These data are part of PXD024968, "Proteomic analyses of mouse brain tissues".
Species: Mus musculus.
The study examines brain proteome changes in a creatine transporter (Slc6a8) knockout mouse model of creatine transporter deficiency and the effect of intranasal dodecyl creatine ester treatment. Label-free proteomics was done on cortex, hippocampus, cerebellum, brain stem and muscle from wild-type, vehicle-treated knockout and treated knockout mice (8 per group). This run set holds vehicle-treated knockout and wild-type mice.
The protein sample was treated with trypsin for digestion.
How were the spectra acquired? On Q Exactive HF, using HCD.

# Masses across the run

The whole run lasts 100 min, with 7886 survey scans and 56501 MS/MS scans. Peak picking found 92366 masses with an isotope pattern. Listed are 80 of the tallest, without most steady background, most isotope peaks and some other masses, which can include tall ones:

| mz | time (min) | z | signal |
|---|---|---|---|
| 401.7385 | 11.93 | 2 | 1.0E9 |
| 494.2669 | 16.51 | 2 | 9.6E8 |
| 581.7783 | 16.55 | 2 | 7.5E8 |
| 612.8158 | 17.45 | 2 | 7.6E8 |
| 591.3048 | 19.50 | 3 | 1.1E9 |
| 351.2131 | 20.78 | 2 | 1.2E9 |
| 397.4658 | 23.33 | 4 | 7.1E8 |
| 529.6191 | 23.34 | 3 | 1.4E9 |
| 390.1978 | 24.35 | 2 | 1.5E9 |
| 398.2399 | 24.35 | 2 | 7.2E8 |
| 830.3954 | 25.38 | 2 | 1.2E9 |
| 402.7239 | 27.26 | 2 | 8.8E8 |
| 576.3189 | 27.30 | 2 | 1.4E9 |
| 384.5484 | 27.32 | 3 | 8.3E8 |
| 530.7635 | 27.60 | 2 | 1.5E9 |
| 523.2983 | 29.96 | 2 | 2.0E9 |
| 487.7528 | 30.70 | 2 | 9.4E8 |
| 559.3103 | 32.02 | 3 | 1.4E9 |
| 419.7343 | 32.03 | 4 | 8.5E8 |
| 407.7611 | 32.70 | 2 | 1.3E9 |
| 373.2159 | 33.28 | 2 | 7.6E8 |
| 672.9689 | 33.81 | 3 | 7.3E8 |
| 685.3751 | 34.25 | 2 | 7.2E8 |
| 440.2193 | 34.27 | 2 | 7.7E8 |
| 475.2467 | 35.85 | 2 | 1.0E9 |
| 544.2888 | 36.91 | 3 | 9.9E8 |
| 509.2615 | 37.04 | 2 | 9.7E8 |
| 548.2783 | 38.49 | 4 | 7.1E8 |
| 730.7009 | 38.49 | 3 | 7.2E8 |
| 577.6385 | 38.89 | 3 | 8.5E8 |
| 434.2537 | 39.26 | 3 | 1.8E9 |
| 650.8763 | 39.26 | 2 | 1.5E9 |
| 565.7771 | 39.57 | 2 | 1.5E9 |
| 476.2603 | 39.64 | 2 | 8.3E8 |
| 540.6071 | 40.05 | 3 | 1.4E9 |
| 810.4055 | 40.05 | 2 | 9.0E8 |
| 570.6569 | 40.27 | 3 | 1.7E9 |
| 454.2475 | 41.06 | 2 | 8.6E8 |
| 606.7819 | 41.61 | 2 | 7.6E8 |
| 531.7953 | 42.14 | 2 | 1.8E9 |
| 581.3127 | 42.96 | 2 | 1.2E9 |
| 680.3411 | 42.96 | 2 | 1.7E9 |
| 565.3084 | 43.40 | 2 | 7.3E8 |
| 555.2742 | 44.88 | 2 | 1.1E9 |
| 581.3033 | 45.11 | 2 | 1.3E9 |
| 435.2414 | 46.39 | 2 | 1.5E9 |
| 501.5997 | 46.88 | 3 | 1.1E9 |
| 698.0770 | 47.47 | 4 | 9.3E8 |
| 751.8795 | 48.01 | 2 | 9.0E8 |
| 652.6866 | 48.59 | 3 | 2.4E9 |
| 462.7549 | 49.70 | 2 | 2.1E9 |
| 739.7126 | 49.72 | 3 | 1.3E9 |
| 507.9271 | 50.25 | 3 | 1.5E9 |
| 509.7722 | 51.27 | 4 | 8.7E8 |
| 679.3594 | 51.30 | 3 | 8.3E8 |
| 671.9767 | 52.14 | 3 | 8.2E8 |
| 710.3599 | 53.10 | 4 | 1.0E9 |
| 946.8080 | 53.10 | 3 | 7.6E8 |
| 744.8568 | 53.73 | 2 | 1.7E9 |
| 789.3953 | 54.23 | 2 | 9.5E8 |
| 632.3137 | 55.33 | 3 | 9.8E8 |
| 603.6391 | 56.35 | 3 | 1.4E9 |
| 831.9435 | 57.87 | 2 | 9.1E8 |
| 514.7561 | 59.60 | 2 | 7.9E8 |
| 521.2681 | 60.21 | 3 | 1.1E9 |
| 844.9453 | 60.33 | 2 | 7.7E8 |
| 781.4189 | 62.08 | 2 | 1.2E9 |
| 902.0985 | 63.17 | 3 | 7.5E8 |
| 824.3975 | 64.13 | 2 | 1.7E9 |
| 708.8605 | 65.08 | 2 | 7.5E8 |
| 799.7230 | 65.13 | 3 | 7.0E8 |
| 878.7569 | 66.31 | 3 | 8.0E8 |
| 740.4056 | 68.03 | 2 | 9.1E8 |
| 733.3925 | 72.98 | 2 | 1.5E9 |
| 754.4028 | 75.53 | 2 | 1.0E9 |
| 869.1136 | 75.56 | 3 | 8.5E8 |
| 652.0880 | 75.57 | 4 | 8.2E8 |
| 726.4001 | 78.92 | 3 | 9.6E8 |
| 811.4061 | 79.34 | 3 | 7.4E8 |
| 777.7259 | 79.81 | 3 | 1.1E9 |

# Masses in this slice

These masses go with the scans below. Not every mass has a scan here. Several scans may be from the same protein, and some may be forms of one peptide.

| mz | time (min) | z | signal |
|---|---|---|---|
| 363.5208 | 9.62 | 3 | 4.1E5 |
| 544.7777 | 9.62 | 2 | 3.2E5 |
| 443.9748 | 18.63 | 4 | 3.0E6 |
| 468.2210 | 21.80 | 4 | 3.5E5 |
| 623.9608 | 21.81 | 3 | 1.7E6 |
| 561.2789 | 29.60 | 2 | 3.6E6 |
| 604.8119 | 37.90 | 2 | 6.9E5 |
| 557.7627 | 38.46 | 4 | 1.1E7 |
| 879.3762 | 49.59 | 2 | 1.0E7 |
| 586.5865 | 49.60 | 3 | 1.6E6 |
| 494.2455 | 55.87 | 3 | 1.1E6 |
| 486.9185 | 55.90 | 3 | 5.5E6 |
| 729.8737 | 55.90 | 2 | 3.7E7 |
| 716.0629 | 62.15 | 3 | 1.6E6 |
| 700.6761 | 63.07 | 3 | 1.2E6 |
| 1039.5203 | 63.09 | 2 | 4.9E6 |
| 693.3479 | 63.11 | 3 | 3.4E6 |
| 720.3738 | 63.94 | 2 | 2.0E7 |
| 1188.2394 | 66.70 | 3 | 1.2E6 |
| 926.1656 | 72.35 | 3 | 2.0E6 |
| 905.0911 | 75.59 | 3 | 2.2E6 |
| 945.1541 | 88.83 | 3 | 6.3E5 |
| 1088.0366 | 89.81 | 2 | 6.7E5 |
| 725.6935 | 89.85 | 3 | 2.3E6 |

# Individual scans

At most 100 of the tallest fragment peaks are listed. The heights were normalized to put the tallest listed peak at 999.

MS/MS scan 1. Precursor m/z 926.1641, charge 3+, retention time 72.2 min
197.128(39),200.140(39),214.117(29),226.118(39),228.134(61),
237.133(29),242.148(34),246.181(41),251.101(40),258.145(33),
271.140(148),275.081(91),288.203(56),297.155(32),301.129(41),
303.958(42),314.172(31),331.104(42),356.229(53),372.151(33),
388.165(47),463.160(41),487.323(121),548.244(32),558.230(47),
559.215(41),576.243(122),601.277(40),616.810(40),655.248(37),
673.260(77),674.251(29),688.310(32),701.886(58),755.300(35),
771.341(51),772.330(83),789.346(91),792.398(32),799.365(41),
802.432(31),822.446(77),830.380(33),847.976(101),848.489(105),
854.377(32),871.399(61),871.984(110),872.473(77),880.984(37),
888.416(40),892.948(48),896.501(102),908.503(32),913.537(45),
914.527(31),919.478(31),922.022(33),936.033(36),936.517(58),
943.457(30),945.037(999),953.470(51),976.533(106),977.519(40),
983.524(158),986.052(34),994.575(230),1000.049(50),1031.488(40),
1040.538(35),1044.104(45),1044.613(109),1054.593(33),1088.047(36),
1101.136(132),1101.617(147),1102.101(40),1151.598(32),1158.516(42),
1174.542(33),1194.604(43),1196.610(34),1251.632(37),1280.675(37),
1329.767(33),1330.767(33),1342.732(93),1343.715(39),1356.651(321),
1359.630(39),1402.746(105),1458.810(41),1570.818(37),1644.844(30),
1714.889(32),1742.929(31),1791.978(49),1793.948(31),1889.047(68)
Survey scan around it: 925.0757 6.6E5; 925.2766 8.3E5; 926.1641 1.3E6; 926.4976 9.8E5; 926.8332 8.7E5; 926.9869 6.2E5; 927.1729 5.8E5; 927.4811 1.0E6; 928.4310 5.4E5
Suggested sequence: TSC[Carbamidomethyl]NLNVVPPHVEFLRPLTDLQVK, 99%
Annotated peaks: 246.181 -> y2, 487.323 -> y4, 913.537 -> y8, 1329.767 -> y11, 1458.810 -> y12, 847.976 -> y14++, 1791.978 -> y15, 896.501 -> y15++, 1889.047 -> y16, 945.037 -> y16++, 994.575 -> y17++, 1044.104 -> y18++, 1101.136 -> y19++, 463.160 -> b4, 576.243 -> b5, 789.346 -> b7, 888.416 -> b8, 356.229 -> y3-H2O, 936.033 -> y16-H2O++, 936.517 -> y16-NH3++, 986.052 -> y17-NH3++, 331.104 -> b3-H2O, 558.230 -> b5-H2O, 559.215 -> b5-NH3, 673.260 -> b6-NH3, 771.341 -> b7-H2O, 772.330 -> b7-NH3, 871.399 -> b8-NH3, 548.244 -> a5, 197.128 -> internal-VP, 200.140 -> internal-NL-CO, 214.117 -> internal-NV, 228.134 -> internal-NL, 237.133 -> internal-HV, 242.148 -> internal-LQ, 275.081 -> internal-C[Carbamidomethyl]N, 388.165 -> internal-C[Carbamidomethyl]NL, 1044.613 -> y18++ 13C, 1330.767 -> y11 13C

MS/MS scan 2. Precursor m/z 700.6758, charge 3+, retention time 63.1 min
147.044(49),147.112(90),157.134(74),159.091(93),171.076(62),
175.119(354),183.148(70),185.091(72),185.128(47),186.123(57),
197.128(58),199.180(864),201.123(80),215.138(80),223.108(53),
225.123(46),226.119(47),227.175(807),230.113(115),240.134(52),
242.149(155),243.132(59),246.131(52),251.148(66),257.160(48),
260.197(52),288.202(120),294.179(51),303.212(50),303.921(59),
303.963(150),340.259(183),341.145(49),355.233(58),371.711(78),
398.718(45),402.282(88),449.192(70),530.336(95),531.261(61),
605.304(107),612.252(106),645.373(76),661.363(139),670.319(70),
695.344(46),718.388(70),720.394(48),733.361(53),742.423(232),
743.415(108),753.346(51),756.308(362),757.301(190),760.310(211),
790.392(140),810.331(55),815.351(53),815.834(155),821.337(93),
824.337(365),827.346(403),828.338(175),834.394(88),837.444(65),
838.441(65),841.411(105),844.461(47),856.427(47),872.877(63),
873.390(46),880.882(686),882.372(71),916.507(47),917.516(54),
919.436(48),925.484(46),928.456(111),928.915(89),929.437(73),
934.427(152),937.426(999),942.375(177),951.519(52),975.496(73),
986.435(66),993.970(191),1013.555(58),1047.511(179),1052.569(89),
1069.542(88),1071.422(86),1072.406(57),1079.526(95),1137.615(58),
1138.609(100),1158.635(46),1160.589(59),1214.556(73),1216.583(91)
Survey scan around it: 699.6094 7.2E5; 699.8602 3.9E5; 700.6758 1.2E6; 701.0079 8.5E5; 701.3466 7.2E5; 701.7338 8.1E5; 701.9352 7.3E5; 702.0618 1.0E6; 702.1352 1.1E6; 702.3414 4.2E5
Suggested sequence: unknown

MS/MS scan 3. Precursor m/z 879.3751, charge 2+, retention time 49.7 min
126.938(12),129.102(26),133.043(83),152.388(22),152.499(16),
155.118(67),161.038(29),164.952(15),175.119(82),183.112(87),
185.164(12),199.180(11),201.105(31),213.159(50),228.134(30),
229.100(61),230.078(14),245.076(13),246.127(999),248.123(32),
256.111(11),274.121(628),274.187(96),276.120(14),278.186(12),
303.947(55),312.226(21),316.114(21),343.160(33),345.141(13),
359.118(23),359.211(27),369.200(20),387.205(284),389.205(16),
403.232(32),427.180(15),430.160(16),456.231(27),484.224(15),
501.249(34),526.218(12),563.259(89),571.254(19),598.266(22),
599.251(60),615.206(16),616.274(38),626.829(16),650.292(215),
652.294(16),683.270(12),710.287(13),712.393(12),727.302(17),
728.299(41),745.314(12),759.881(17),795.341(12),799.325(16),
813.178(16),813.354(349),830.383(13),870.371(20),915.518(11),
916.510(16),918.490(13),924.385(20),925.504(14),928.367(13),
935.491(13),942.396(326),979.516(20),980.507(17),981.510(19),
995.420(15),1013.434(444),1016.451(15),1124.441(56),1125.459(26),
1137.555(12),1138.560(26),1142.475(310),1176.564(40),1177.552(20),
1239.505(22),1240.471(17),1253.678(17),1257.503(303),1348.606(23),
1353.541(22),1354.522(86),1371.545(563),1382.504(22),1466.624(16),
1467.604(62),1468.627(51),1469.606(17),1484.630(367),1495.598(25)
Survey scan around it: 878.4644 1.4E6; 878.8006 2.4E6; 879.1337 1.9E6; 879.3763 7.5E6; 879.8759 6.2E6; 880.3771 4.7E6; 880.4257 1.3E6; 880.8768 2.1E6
Suggested sequence: C[Carbamidomethyl]LLNDEAEYSC[Carbamidomethyl]EVR, 99%
Annotated peaks: 175.119 -> y1, 274.187 -> y2, 403.232 -> y3, 563.259 -> y4, 650.292 -> y5, 813.354 -> y6, 942.396 -> y7, 1013.434 -> y8, 1142.475 -> y9, 1257.503 -> y10, 1371.545 -> y11, 1484.630 -> y12, 274.121 -> b2, 387.205 -> b3, 501.249 -> b4, 616.274 -> b5, 745.314 -> b6, 795.341 -> y6-H2O, 924.385 -> y7-H2O, 995.420 -> y8-H2O, 1125.459 -> y9-NH3, 1240.471 -> y10-NH3, 1353.541 -> y11-H2O, 1354.522 -> y11-NH3, 1466.624 -> y12-H2O, 1467.604 -> y12-NH3, 256.111 -> b2-H2O, 484.224 -> b4-NH3, 598.266 -> b5-H2O, 599.251 -> b5-NH3, 727.302 -> b6-H2O, 799.325 -> b7-NH3, 928.367 -> b8-NH3, 133.043 -> a1, 246.127 -> a2, 359.211 -> a3, 870.371 -> precursor-H2O++, 228.134 -> internal-LN, 230.078 -> internal-ND, 245.076 -> internal-DE, 316.114 -> internal-DEA, 343.160 -> internal-LND, 359.118 -> internal-NDE

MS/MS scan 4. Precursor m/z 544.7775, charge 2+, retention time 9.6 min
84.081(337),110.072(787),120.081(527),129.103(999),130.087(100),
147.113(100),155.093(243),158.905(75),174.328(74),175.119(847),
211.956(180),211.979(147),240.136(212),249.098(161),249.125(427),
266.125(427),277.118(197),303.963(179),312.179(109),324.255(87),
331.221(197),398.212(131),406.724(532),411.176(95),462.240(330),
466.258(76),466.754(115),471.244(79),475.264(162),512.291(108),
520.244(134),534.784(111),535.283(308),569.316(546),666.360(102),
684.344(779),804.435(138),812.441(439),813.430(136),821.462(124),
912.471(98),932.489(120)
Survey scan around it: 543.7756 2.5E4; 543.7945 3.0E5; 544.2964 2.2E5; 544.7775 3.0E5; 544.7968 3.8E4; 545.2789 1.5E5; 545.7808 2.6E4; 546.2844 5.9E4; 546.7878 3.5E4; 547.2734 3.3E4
Suggested sequence: FEKDGSIHR, 99%
Annotated peaks: 175.119 -> y1, 312.179 -> y2, 512.291 -> y4, 569.316 -> y5, 684.344 -> y6, 812.441 -> y7, 406.724 -> y7++, 471.244 -> y8++, 277.118 -> b2, 520.244 -> b4, 398.212 -> y7-NH3++, 462.240 -> y8-H2O++, 249.125 -> a2, 84.081 -> imm(K-NH3), 110.072 -> imm(H), 120.081 -> imm(F)

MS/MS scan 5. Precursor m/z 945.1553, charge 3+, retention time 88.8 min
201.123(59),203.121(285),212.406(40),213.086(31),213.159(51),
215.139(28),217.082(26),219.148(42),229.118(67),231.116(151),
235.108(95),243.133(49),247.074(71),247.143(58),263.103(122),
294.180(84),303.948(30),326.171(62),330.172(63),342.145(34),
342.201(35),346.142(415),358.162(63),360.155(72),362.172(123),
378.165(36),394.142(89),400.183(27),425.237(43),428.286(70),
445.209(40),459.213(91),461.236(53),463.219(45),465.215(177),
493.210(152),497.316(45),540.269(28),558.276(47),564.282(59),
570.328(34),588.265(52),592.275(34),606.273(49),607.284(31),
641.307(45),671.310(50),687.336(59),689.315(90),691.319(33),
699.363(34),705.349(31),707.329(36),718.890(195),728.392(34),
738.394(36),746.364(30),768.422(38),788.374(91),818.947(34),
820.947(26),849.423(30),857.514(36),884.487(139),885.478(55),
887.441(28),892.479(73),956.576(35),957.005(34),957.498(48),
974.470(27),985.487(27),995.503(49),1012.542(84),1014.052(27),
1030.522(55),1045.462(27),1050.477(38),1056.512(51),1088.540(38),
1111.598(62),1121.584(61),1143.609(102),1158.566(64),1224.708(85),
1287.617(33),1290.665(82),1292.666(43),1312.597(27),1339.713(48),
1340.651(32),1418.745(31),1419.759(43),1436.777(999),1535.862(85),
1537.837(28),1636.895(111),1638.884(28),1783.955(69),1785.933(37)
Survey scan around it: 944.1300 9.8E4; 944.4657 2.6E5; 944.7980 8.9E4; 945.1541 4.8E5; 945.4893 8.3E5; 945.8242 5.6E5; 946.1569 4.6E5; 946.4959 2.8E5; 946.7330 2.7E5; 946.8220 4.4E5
Suggested sequence: VMDFVTDLEFTVPDLVQGKEYLFK, 90%
Annotated peaks: 294.180 -> y2, 570.328 -> y4, 699.363 -> y5, 884.487 -> y7, 1012.542 -> y8, 1111.598 -> y9, 1224.708 -> y10, 1339.713 -> y11, 1436.777 -> y12, 718.890 -> y12++, 1535.862 -> y13, 768.422 -> y13++, 1636.895 -> y14, 818.947 -> y14++, 1783.955 -> y15, 892.479 -> y15++, 957.005 -> y16++, 1121.584 -> y19++, 231.116 -> b2, 346.142 -> b3, 493.210 -> b4, 592.275 -> b5, 1050.477 -> b9, 995.503 -> y8-NH3, 1418.745 -> y12-H2O, 1419.759 -> y12-NH3, 203.121 -> a2, 465.215 -> a4, 564.282 -> a5, 201.123 -> internal-VT, 213.086 -> internal-PD, 213.159 -> internal-LV, 215.139 -> internal-LE-CO, 217.082 -> internal-TD, 219.148 -> internal-FV-CO, 229.118 -> internal-DL, 235.108 -> internal-DF-CO, 243.133 -> internal-LE, 247.074 -> internal-MD, 247.143 -> internal-FV, 263.103 -> internal-DF, 326.171 -> internal-PDL, 358.162 -> internal-DLE, 360.155 -> internal-EFT-H2O, 362.172 -> internal-DFV, 378.165 -> internal-EFT, 394.142 -> internal-MDF, 425.237 -> internal-VPDL, 463.219 -> internal-DFVT

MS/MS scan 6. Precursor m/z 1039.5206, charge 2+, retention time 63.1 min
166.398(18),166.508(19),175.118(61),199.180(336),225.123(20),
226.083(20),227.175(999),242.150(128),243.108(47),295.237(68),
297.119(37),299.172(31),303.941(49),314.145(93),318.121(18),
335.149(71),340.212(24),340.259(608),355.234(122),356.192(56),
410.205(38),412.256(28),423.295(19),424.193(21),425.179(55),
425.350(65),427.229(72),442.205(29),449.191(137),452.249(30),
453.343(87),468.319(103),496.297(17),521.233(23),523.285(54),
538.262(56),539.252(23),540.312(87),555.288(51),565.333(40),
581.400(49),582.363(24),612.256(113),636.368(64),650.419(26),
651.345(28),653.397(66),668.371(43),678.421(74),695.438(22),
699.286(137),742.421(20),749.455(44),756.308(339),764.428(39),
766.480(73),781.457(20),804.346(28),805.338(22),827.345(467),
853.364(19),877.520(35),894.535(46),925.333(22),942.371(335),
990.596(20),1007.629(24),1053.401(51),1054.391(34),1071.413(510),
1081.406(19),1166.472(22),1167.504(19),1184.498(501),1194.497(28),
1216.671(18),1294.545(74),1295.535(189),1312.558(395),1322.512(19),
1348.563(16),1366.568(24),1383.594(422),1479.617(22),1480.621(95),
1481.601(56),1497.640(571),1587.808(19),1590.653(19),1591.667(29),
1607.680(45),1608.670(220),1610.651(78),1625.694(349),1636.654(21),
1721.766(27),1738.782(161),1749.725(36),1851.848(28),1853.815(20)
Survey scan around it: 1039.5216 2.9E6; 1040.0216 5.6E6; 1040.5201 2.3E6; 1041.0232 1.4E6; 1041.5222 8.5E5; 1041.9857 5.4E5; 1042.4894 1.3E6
Suggested sequence: ILIIQNAQLEDAGSYNC[Carbamidomethyl]R, 99%
Annotated peaks: 175.118 -> y1, 335.149 -> y2, 449.191 -> y3, 612.256 -> y4, 699.286 -> y5, 756.308 -> y6, 827.345 -> y7, 942.371 -> y8, 1071.413 -> y9, 1184.498 -> y10, 1312.558 -> y11, 1383.594 -> y12, 1497.640 -> y13, 1625.694 -> y14, 1738.782 -> y15, 1851.848 -> y16, 227.175 -> b2, 340.259 -> b3, 453.343 -> b4, 581.400 -> b5, 695.438 -> b6, 766.480 -> b7, 894.535 -> b8, 1007.629 -> b9, 318.121 -> y2-NH3, 1053.401 -> y9-H2O, 1054.391 -> y9-NH3, 1294.545 -> y11-H2O, 1295.535 -> y11-NH3, 1366.568 -> y12-NH3, 1479.617 -> y13-H2O, 1480.621 -> y13-NH3, 1607.680 -> y14-H2O, 1608.670 -> y14-NH3, 804.346 -> y14-H2O++, 1721.766 -> y15-NH3, 678.421 -> b6-NH3, 749.455 -> b7-NH3, 877.520 -> b8-NH3, 990.596 -> b9-NH3, 199.180 -> a2, 425.350 -> a4, 242.150 -> internal-IQ, 243.108 -> internal-QN, 314.145 -> internal-QNA, 355.234 -> internal-IIQ, 356.192 -> internal-IQN, 427.229 -> internal-IQNA, 442.205 -> internal-QNAQ, 468.319 -> internal-LIIQ

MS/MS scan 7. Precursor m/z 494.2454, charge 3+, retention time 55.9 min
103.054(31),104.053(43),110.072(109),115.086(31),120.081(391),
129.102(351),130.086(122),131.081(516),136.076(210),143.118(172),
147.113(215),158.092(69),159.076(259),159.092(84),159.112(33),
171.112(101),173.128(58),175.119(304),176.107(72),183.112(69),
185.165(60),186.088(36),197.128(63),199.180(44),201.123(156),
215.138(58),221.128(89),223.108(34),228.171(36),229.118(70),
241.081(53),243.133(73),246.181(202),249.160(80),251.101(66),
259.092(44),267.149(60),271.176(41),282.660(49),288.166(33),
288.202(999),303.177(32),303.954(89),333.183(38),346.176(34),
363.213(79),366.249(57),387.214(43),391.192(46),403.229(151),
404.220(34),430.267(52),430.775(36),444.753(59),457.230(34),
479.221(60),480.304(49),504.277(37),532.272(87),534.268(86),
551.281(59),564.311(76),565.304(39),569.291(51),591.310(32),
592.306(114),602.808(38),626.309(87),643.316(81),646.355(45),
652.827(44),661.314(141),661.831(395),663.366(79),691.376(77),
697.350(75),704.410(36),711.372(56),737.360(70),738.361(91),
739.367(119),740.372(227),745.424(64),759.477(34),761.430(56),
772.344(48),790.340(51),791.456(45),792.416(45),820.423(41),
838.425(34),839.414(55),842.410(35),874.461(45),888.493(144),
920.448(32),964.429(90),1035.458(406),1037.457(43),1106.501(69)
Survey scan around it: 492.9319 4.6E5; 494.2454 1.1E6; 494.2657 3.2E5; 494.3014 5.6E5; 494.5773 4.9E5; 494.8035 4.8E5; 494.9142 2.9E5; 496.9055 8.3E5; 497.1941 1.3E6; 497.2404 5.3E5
Suggested sequence: unassigned

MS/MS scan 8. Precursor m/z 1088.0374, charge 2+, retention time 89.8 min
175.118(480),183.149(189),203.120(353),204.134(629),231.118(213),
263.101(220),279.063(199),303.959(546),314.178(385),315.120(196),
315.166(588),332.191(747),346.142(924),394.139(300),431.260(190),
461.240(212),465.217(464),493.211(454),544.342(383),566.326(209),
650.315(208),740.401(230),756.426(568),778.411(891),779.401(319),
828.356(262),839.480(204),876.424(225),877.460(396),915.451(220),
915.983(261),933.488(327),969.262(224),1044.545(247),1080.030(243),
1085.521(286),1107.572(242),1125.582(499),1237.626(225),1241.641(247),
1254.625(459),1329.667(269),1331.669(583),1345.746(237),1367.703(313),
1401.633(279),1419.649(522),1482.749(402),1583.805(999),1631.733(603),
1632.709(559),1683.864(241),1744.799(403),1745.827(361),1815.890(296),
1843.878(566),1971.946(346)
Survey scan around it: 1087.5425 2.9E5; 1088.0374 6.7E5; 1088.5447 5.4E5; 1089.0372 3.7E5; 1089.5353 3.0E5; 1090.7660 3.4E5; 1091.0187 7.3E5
Against scan 5, the neutral mass is about 658.38 Da lighter. The peaks in common include scan 5's b2, b3 and b4. Shifted by that mass: that scan's y12 to 778.411 (y7 here), y13 to 877.460 (y8 here), y15 to 1125.582 (y10 here).
Suggested sequence: VMDFVTDLEFTVPDLVQGK, carrying a sodium ion in place of a proton (+21.982 Da) at an undetermined site, 90%
Annotated peaks: 204.134 -> y2, 332.191 -> y3, 431.260 -> y4, 544.342 -> y5, 778.411 -> y7, 877.460 -> y8, 1125.582 -> y10, 1254.625 -> y11, 1367.703 -> y12, 1482.749 -> y13, 1583.805 -> y14, 915.451 -> y16++, 231.118 -> b2, 346.142 -> b3, 493.211 -> b4, 1631.733 -> b14, 1744.799 -> b15, 1843.878 -> b16, 1971.946 -> b17, 315.166 -> y3-NH3, 1107.572 -> y10-H2O, 1237.626 -> y11-NH3, 203.120 -> a2, 465.217 -> a4, 1815.890 -> a16, 263.101 -> internal-DF, 394.139 -> internal-MDF

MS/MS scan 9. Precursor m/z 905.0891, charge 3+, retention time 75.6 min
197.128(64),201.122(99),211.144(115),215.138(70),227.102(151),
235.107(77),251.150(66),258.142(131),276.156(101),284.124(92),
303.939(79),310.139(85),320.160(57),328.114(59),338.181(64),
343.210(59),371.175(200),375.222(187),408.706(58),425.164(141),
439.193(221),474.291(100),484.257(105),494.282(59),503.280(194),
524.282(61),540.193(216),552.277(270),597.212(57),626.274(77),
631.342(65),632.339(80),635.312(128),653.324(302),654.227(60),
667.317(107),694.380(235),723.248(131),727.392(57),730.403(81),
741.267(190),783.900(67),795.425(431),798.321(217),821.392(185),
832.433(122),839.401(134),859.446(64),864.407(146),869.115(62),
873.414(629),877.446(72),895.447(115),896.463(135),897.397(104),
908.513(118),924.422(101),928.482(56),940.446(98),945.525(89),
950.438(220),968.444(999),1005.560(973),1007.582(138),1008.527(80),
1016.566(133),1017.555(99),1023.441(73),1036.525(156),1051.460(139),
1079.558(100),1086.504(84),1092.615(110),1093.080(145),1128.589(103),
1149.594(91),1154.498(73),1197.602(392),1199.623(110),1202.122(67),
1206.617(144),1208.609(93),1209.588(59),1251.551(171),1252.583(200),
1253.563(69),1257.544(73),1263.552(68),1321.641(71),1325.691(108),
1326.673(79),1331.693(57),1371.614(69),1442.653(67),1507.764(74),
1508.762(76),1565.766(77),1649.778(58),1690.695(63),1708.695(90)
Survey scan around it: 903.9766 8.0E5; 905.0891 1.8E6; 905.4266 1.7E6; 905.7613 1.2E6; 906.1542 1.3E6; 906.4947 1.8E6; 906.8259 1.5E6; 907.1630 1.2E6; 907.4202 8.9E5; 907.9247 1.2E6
Suggested sequence: DSVHLTWEPPDDDGGSPLTGYVVEK, 99%
Annotated peaks: 276.156 -> y2, 375.222 -> y3, 474.291 -> y4, 694.380 -> y6, 795.425 -> y7, 908.513 -> y8, 1005.560 -> y9, 503.280 -> y9++, 1149.594 -> y11, 1206.617 -> y12, 1321.641 -> y13, 873.414 -> y17++, 439.193 -> b4, 552.277 -> b5, 653.324 -> b6, 839.401 -> b7, 968.444 -> b8, 1708.695 -> b16, 258.142 -> y2-H2O, 494.282 -> y9-H2O++, 864.407 -> y17-H2O++, 284.124 -> b3-H2O, 635.312 -> b6-H2O, 821.392 -> b7-H2O, 950.438 -> b8-H2O, 1690.695 -> b16-H2O, 524.282 -> a5, 940.446 -> a8, 197.128 -> internal-LT-H2O, 211.144 -> internal-PL, 215.138 -> internal-LT, 227.102 -> internal-EP, 251.150 -> internal-HL, 310.139 -> internal-PPD, 320.160 -> internal-GYV, 328.114 -> internal-PDD, 425.164 -> internal-PPDD, 540.193 -> internal-PPDDD, 597.212 -> internal-PPDDDG, 631.342 -> internal-PLTGYV

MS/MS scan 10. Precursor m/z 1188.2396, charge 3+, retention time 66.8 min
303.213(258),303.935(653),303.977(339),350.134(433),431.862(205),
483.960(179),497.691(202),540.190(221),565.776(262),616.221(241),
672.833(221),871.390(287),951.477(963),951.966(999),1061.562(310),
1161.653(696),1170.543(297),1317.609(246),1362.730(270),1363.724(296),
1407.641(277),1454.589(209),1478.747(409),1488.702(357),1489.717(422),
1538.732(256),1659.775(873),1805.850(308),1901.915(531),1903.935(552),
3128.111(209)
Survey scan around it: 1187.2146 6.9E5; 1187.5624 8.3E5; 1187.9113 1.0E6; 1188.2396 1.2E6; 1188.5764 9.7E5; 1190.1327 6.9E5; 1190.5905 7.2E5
Suggested sequence: FSDITKDSVHLTWEPPDDDGGSPLTGYVVEKR selected as M+2, 60%
Annotated peaks: 303.213 -> y2, 1161.653 -> y10, 1362.730 -> y13, 1901.915 -> y18, 350.134 -> b3, 565.776 -> b10++, 672.833 -> b12++, 1659.775 -> b14, 540.190 -> internal-PPDDD, 1363.724 -> y13 13C

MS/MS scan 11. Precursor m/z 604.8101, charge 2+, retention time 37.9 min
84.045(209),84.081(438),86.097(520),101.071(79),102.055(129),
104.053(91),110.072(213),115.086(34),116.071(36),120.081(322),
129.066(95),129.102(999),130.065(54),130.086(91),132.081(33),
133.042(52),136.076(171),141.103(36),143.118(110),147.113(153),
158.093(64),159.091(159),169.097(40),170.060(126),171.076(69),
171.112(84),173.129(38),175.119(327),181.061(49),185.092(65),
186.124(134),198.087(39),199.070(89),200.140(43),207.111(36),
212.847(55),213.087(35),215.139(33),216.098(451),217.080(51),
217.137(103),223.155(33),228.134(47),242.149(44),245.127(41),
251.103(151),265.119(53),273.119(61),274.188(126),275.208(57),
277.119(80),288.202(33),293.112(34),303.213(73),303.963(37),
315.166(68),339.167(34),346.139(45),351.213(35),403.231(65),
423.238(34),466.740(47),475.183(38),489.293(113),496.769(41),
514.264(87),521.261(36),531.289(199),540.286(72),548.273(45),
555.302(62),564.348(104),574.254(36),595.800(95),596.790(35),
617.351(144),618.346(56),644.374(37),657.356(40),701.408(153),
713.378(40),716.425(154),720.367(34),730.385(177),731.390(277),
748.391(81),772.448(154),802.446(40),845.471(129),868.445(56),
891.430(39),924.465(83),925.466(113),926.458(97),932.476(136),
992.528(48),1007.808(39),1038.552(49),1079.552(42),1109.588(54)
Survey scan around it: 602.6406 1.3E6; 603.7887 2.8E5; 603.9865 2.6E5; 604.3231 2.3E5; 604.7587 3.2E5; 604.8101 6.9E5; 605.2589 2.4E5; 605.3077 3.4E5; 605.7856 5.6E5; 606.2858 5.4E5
Suggested sequence: ESFEVQWKR, 90%
Annotated peaks: 175.119 -> y1, 303.213 -> y2, 489.293 -> y3, 617.351 -> y4, 716.425 -> y5, 845.471 -> y6, 423.238 -> y6++, 992.528 -> y7, 496.769 -> y7++, 1079.552 -> y8, 540.286 -> y8++, 217.080 -> b2, 158.093 -> y1-NH3, 531.289 -> y8-H2O++, 199.070 -> b2-H2O, 346.139 -> b3-H2O, 475.183 -> b4-H2O, 574.254 -> b5-H2O, 102.055 -> a1, 595.800 -> precursor-H2O++, 84.045 -> imm(E-H2O), 84.081 -> imm(K-NH3), 101.071 -> imm(Q), 120.081 -> imm(F), 159.091 -> imm(W)
Apparently also in the isolation window: DYC[Carbamidomethyl]AHYLIR, 2+, precursor 605.79. Ions: 288.202 -> y2, 564.348 -> y4, 701.408 -> y5, 772.448 -> y6, 932.476 -> y7

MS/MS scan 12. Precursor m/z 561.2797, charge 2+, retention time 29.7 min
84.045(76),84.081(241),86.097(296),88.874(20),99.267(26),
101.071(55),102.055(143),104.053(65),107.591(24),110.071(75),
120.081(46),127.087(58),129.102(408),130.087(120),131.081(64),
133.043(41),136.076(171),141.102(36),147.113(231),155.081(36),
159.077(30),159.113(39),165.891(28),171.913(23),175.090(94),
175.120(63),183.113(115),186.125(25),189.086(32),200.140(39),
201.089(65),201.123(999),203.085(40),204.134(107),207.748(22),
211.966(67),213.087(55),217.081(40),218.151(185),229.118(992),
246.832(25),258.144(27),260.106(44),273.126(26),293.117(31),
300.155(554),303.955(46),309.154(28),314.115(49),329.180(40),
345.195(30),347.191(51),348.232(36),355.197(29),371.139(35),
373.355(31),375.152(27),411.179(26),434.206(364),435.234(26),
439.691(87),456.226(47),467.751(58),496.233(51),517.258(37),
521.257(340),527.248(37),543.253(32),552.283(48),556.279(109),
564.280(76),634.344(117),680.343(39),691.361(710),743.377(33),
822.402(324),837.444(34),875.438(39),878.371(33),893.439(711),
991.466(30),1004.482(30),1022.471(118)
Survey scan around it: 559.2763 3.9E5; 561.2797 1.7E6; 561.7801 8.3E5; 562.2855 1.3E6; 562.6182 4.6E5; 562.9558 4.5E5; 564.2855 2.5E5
Suggested sequence: VEAMGISSEAK, 99%
Annotated peaks: 147.113 -> y1, 218.151 -> y2, 347.191 -> y3, 521.257 -> y5, 634.344 -> y6, 691.361 -> y7, 822.402 -> y8, 893.439 -> y9, 1022.471 -> y10, 229.118 -> b2, 300.155 -> b3, 129.102 -> y1-H2O, 130.087 -> y1-NH3, 200.140 -> y2-H2O, 329.180 -> y3-H2O, 875.438 -> y9-H2O, 1004.482 -> y10-H2O, 201.123 -> a2, 175.090 -> internal-AM-CO, 189.086 -> internal-SE-CO, 201.089 -> internal-EA, 203.085 -> internal-AM, 217.081 -> internal-SE, 258.144 -> internal-GIS, 260.106 -> internal-AMG, 375.152 -> internal-SSEA, 84.045 -> imm(E-H2O), 84.081 -> imm(K-NH3), 86.097 -> imm(L/I), 102.055 -> imm(E), 104.053 -> imm(M)

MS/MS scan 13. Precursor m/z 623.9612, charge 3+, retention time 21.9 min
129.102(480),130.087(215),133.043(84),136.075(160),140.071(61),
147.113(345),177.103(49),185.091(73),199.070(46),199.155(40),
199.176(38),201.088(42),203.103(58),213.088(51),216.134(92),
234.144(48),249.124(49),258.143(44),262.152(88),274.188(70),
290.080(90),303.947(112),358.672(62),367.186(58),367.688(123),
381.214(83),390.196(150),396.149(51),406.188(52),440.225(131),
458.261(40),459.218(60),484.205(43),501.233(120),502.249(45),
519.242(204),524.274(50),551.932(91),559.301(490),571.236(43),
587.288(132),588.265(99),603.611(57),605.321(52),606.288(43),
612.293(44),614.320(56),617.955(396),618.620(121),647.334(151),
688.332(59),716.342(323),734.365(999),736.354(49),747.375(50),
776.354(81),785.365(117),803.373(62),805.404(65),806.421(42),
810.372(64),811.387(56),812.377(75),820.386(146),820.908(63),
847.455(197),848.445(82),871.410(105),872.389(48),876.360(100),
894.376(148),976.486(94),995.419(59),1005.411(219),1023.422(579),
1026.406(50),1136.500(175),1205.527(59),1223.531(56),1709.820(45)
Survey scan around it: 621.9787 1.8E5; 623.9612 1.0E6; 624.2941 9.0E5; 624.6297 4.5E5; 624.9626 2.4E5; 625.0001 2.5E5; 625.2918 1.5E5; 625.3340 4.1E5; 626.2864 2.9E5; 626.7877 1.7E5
Suggested sequence: ETARFEC[Carbamidomethyl]EISKENEK, 99%
Annotated peaks: 147.113 -> y1, 390.196 -> y3, 519.242 -> y4, 647.334 -> y5, 734.365 -> y6, 367.688 -> y6++, 847.455 -> y7, 976.486 -> y8, 820.386 -> y13++, 894.376 -> b7, 1023.422 -> b8, 1136.500 -> b9, 1223.531 -> b10, 129.102 -> y1-H2O, 130.087 -> y1-NH3, 258.143 -> y2-H2O, 501.233 -> y4-H2O, 776.354 -> y12-NH3++, 811.387 -> y13-H2O++, 213.088 -> b2-H2O, 440.225 -> b4-H2O, 587.288 -> b5-H2O, 716.342 -> b6-H2O, 358.672 -> b6-H2O++, 876.360 -> b7-H2O, 1005.411 -> b8-H2O, 1205.527 -> b10-H2O, 203.103 -> a2, 995.419 -> a8, 617.955 -> precursor-H2O+++, 216.134 -> internal-SK, 290.080 -> internal-EC[Carbamidomethyl], 458.261 -> internal-EISK, 459.218 -> internal-SKEN, 133.043 -> imm(C(cam))

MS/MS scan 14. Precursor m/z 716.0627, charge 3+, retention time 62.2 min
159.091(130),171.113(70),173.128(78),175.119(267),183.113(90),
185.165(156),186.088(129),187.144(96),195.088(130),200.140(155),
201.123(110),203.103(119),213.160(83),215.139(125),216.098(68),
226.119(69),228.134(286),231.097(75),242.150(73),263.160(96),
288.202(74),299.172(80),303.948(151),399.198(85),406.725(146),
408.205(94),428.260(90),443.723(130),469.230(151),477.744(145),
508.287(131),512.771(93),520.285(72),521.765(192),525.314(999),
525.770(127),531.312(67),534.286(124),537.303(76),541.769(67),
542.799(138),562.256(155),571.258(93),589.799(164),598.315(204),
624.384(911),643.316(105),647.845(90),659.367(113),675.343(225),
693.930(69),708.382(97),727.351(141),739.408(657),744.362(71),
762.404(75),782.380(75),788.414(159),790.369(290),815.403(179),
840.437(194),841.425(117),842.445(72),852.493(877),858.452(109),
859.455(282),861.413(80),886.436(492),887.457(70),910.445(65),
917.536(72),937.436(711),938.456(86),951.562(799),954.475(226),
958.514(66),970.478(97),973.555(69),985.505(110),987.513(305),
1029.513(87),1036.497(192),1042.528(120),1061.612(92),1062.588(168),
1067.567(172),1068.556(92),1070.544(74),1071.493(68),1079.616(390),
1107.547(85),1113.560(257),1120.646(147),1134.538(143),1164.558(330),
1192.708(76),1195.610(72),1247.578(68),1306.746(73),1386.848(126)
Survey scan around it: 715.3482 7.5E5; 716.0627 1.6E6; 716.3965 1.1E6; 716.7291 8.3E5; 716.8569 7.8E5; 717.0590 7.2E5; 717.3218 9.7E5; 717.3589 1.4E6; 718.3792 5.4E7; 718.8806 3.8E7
Suggested sequence: HGKAEGFINLQVIDVPGPVR, 99%
Annotated peaks: 175.119 -> y1, 428.260 -> y4, 525.314 -> y5, 263.160 -> y5++, 624.384 -> y6, 739.408 -> y7, 852.493 -> y8, 951.562 -> y9, 1079.616 -> y10, 1192.708 -> y11, 1306.746 -> y12, 195.088 -> b2, 727.351 -> b7, 840.437 -> b8, 954.475 -> b9, 477.744 -> b9++, 1067.567 -> b10, 534.286 -> b10++, 1195.610 -> b11, 598.315 -> b11++, 647.845 -> b12++, 508.287 -> y5-NH3, 1061.612 -> y10-H2O, 1062.588 -> y10-NH3, 531.312 -> y10-H2O++, 469.230 -> b9-NH3++, 525.770 -> b10-NH3++, 589.799 -> b11-NH3++, 185.165 -> internal-VI-CO, 200.140 -> internal-KA, 213.160 -> internal-VI, 228.134 -> internal-IN, 242.150 -> internal-LQ
Apparently also in the isolation window: RGTGGVDTAAVGAVFDISNADR, 3+, precursor 717.03. Ions: 562.256 -> y5, 643.316 -> b7, 675.343 -> y6, 744.362 -> b8, 790.369 -> y7, 815.403 -> b9, 886.436 -> b10, 937.436 -> y8, 985.505 -> b11, 1042.528 -> b12, 1107.547 -> y10, 1113.560 -> b13, 1164.558 -> y11

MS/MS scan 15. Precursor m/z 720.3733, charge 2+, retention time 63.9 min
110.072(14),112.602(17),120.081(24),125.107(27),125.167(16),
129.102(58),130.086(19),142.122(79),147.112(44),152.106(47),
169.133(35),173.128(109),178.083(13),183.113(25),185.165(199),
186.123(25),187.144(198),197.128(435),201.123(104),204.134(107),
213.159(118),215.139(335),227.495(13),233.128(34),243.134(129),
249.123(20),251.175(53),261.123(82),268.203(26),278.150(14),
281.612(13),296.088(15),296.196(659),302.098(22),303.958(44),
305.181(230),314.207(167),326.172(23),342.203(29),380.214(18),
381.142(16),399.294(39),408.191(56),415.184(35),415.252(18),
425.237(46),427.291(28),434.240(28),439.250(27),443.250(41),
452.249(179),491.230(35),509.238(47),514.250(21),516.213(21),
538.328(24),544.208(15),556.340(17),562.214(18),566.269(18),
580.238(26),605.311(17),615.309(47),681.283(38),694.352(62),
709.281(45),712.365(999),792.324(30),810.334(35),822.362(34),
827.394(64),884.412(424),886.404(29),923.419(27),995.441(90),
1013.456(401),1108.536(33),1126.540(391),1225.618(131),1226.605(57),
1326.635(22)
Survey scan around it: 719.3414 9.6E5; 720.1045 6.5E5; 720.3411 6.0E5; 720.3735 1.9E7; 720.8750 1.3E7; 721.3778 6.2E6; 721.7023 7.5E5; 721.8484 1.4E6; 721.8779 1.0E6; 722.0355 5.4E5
Suggested sequence: LTVLEGDPYFTGK, 99%
Annotated peaks: 147.112 -> y1, 204.134 -> y2, 305.181 -> y3, 452.249 -> y4, 615.309 -> y5, 712.365 -> y6, 827.394 -> y7, 884.412 -> y8, 1013.456 -> y9, 1126.540 -> y10, 1225.618 -> y11, 215.139 -> b2, 314.207 -> b3, 427.291 -> b4, 129.102 -> y1-H2O, 130.086 -> y1-NH3, 186.123 -> y2-H2O, 434.240 -> y4-H2O, 694.352 -> y6-H2O, 995.441 -> y9-H2O, 1108.536 -> y10-H2O, 197.128 -> b2-H2O, 296.196 -> b3-H2O, 538.328 -> b5-H2O, 187.144 -> a2, 399.294 -> a4, 173.128 -> internal-TV-CO, 183.113 -> internal-TV-H2O, 185.165 -> internal-VL-CO, 201.123 -> internal-TV, 213.159 -> internal-VL, 233.128 -> internal-PY-CO, 243.134 -> internal-LE, 249.123 -> internal-FT, 261.123 -> internal-PY, 302.098 -> internal-EGD, 342.203 -> internal-VLE, 408.191 -> internal-PYF, 415.184 -> internal-LEGD, 443.250 -> internal-TVLE, 509.238 -> internal-PYFT, 120.081 -> imm(F)

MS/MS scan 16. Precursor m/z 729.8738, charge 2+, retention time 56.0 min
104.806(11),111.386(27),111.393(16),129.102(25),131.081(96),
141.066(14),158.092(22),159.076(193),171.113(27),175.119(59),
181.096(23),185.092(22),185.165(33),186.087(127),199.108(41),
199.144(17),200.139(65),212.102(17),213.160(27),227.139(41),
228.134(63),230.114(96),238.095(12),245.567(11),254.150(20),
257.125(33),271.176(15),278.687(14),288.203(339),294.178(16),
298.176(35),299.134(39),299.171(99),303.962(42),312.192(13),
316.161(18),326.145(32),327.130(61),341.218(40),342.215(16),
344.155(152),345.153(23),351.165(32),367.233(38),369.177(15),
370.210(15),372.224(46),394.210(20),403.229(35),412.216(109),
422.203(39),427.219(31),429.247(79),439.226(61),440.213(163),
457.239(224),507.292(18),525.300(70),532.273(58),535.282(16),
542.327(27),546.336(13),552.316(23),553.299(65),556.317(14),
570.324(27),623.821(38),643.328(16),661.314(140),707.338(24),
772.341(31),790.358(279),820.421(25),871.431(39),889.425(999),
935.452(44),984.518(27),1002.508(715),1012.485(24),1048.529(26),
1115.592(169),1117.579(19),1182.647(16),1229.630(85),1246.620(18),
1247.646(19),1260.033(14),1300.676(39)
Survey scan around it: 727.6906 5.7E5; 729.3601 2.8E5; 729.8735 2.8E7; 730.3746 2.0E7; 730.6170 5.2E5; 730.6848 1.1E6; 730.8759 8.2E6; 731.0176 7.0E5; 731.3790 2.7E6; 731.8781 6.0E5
Suggested sequence: SAANLIVEEEDLR, 99%
Annotated peaks: 175.119 -> y1, 288.203 -> y2, 403.229 -> y3, 532.273 -> y4, 661.314 -> y5, 790.358 -> y6, 889.425 -> y7, 1002.508 -> y8, 1115.592 -> y9, 1229.630 -> y10, 1300.676 -> y11, 159.076 -> b2, 230.114 -> b3, 344.155 -> b4, 457.239 -> b5, 570.324 -> b6, 158.092 -> y1-NH3, 271.176 -> y2-NH3, 772.341 -> y6-H2O, 141.066 -> b2-H2O, 212.102 -> b3-H2O, 326.145 -> b4-H2O, 327.130 -> b4-NH3, 439.226 -> b5-H2O, 440.213 -> b5-NH3, 552.316 -> b6-H2O, 553.299 -> b6-NH3, 131.081 -> a2, 316.161 -> a4, 429.247 -> a5, 542.327 -> a6, 185.165 -> internal-IV-CO, 186.087 -> internal-AN, 200.139 -> internal-NL-CO, 213.160 -> internal-IV, 228.134 -> internal-NL, 257.125 -> internal-AAN, 299.171 -> internal-ANL, 341.218 -> internal-NLI, 370.210 -> internal-AANL

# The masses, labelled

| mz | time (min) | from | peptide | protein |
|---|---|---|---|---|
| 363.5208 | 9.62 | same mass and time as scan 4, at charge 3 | FEKDGSIHR | Ttn |
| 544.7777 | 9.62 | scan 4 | FEKDGSIHR | Ttn |
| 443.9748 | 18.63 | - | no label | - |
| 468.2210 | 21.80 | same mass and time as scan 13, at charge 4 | ETARFEC[Carbamidomethyl]EISKENEK | Ttn |
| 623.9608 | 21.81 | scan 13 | ETARFEC[Carbamidomethyl]EISKENEK | Ttn |
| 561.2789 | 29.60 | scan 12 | VEAMGISSEAK | Ttn |
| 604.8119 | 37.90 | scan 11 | ESFEVQWKR | Ttn |
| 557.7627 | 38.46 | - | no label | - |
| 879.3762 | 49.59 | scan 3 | C[Carbamidomethyl]LLNDEAEYSC[Carbamidomethyl]EVR | Ttn |
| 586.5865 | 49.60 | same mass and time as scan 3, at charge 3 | C[Carbamidomethyl]LLNDEAEYSC[Carbamidomethyl]EVR | Ttn |
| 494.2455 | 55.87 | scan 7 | no label | - |
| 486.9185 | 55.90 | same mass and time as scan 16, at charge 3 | SAANLIVEEEDLR | Ttn |
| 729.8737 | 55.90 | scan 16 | SAANLIVEEEDLR | Ttn |
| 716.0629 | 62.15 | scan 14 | HGKAEGFINLQVIDVPGPVR | Ttn |
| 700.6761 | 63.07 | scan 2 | no label | - |
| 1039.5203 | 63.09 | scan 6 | ILIIQNAQLEDAGSYNC[Carbamidomethyl]R | Ttn |
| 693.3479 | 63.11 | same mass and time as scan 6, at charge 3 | ILIIQNAQLEDAGSYNC[Carbamidomethyl]R | Ttn |
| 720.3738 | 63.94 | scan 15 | LTVLEGDPYFTGK | Ttn |
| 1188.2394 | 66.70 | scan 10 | FSDITKDSVHLTWEPPDDDGGSPLTGYVVEKR selected as M+2 (uncertain) | Ttn, if the peptide is right |
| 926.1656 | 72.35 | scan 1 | TSC[Carbamidomethyl]NLNVVPPHVEFLRPLTDLQVK | Ttn |
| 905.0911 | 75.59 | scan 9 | DSVHLTWEPPDDDGGSPLTGYVVEK | Ttn |
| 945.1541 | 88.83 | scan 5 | VMDFVTDLEFTVPDLVQGKEYLFK | Ttn |
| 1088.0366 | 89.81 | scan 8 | VMDFVTDLEFTVPDLVQGK plus a sodium ion in place of a proton (+21.982 Da), site not determined | Ttn |
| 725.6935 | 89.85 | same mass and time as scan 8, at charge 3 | VMDFVTDLEFTVPDLVQGK with a sodium ion in place of a proton (+21.982 Da) (unlocalised) | Ttn |

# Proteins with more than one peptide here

- Scans 1, 3, 4, 5, 6, 8, 9, 11, 12, 13, 14, 15 and 16: 13 peptides of Titin (Ttn, A2ASS6). These scans cover residues 13789-13812, 14152-14175, 14178-14192, 14224-14237, 14307-14324, 14367-14375, 14512-14524, 14659-14667, 14864-14883, 15291-15315 and 15326-15349 of its 35213 residues. Scan 10 may belong here too.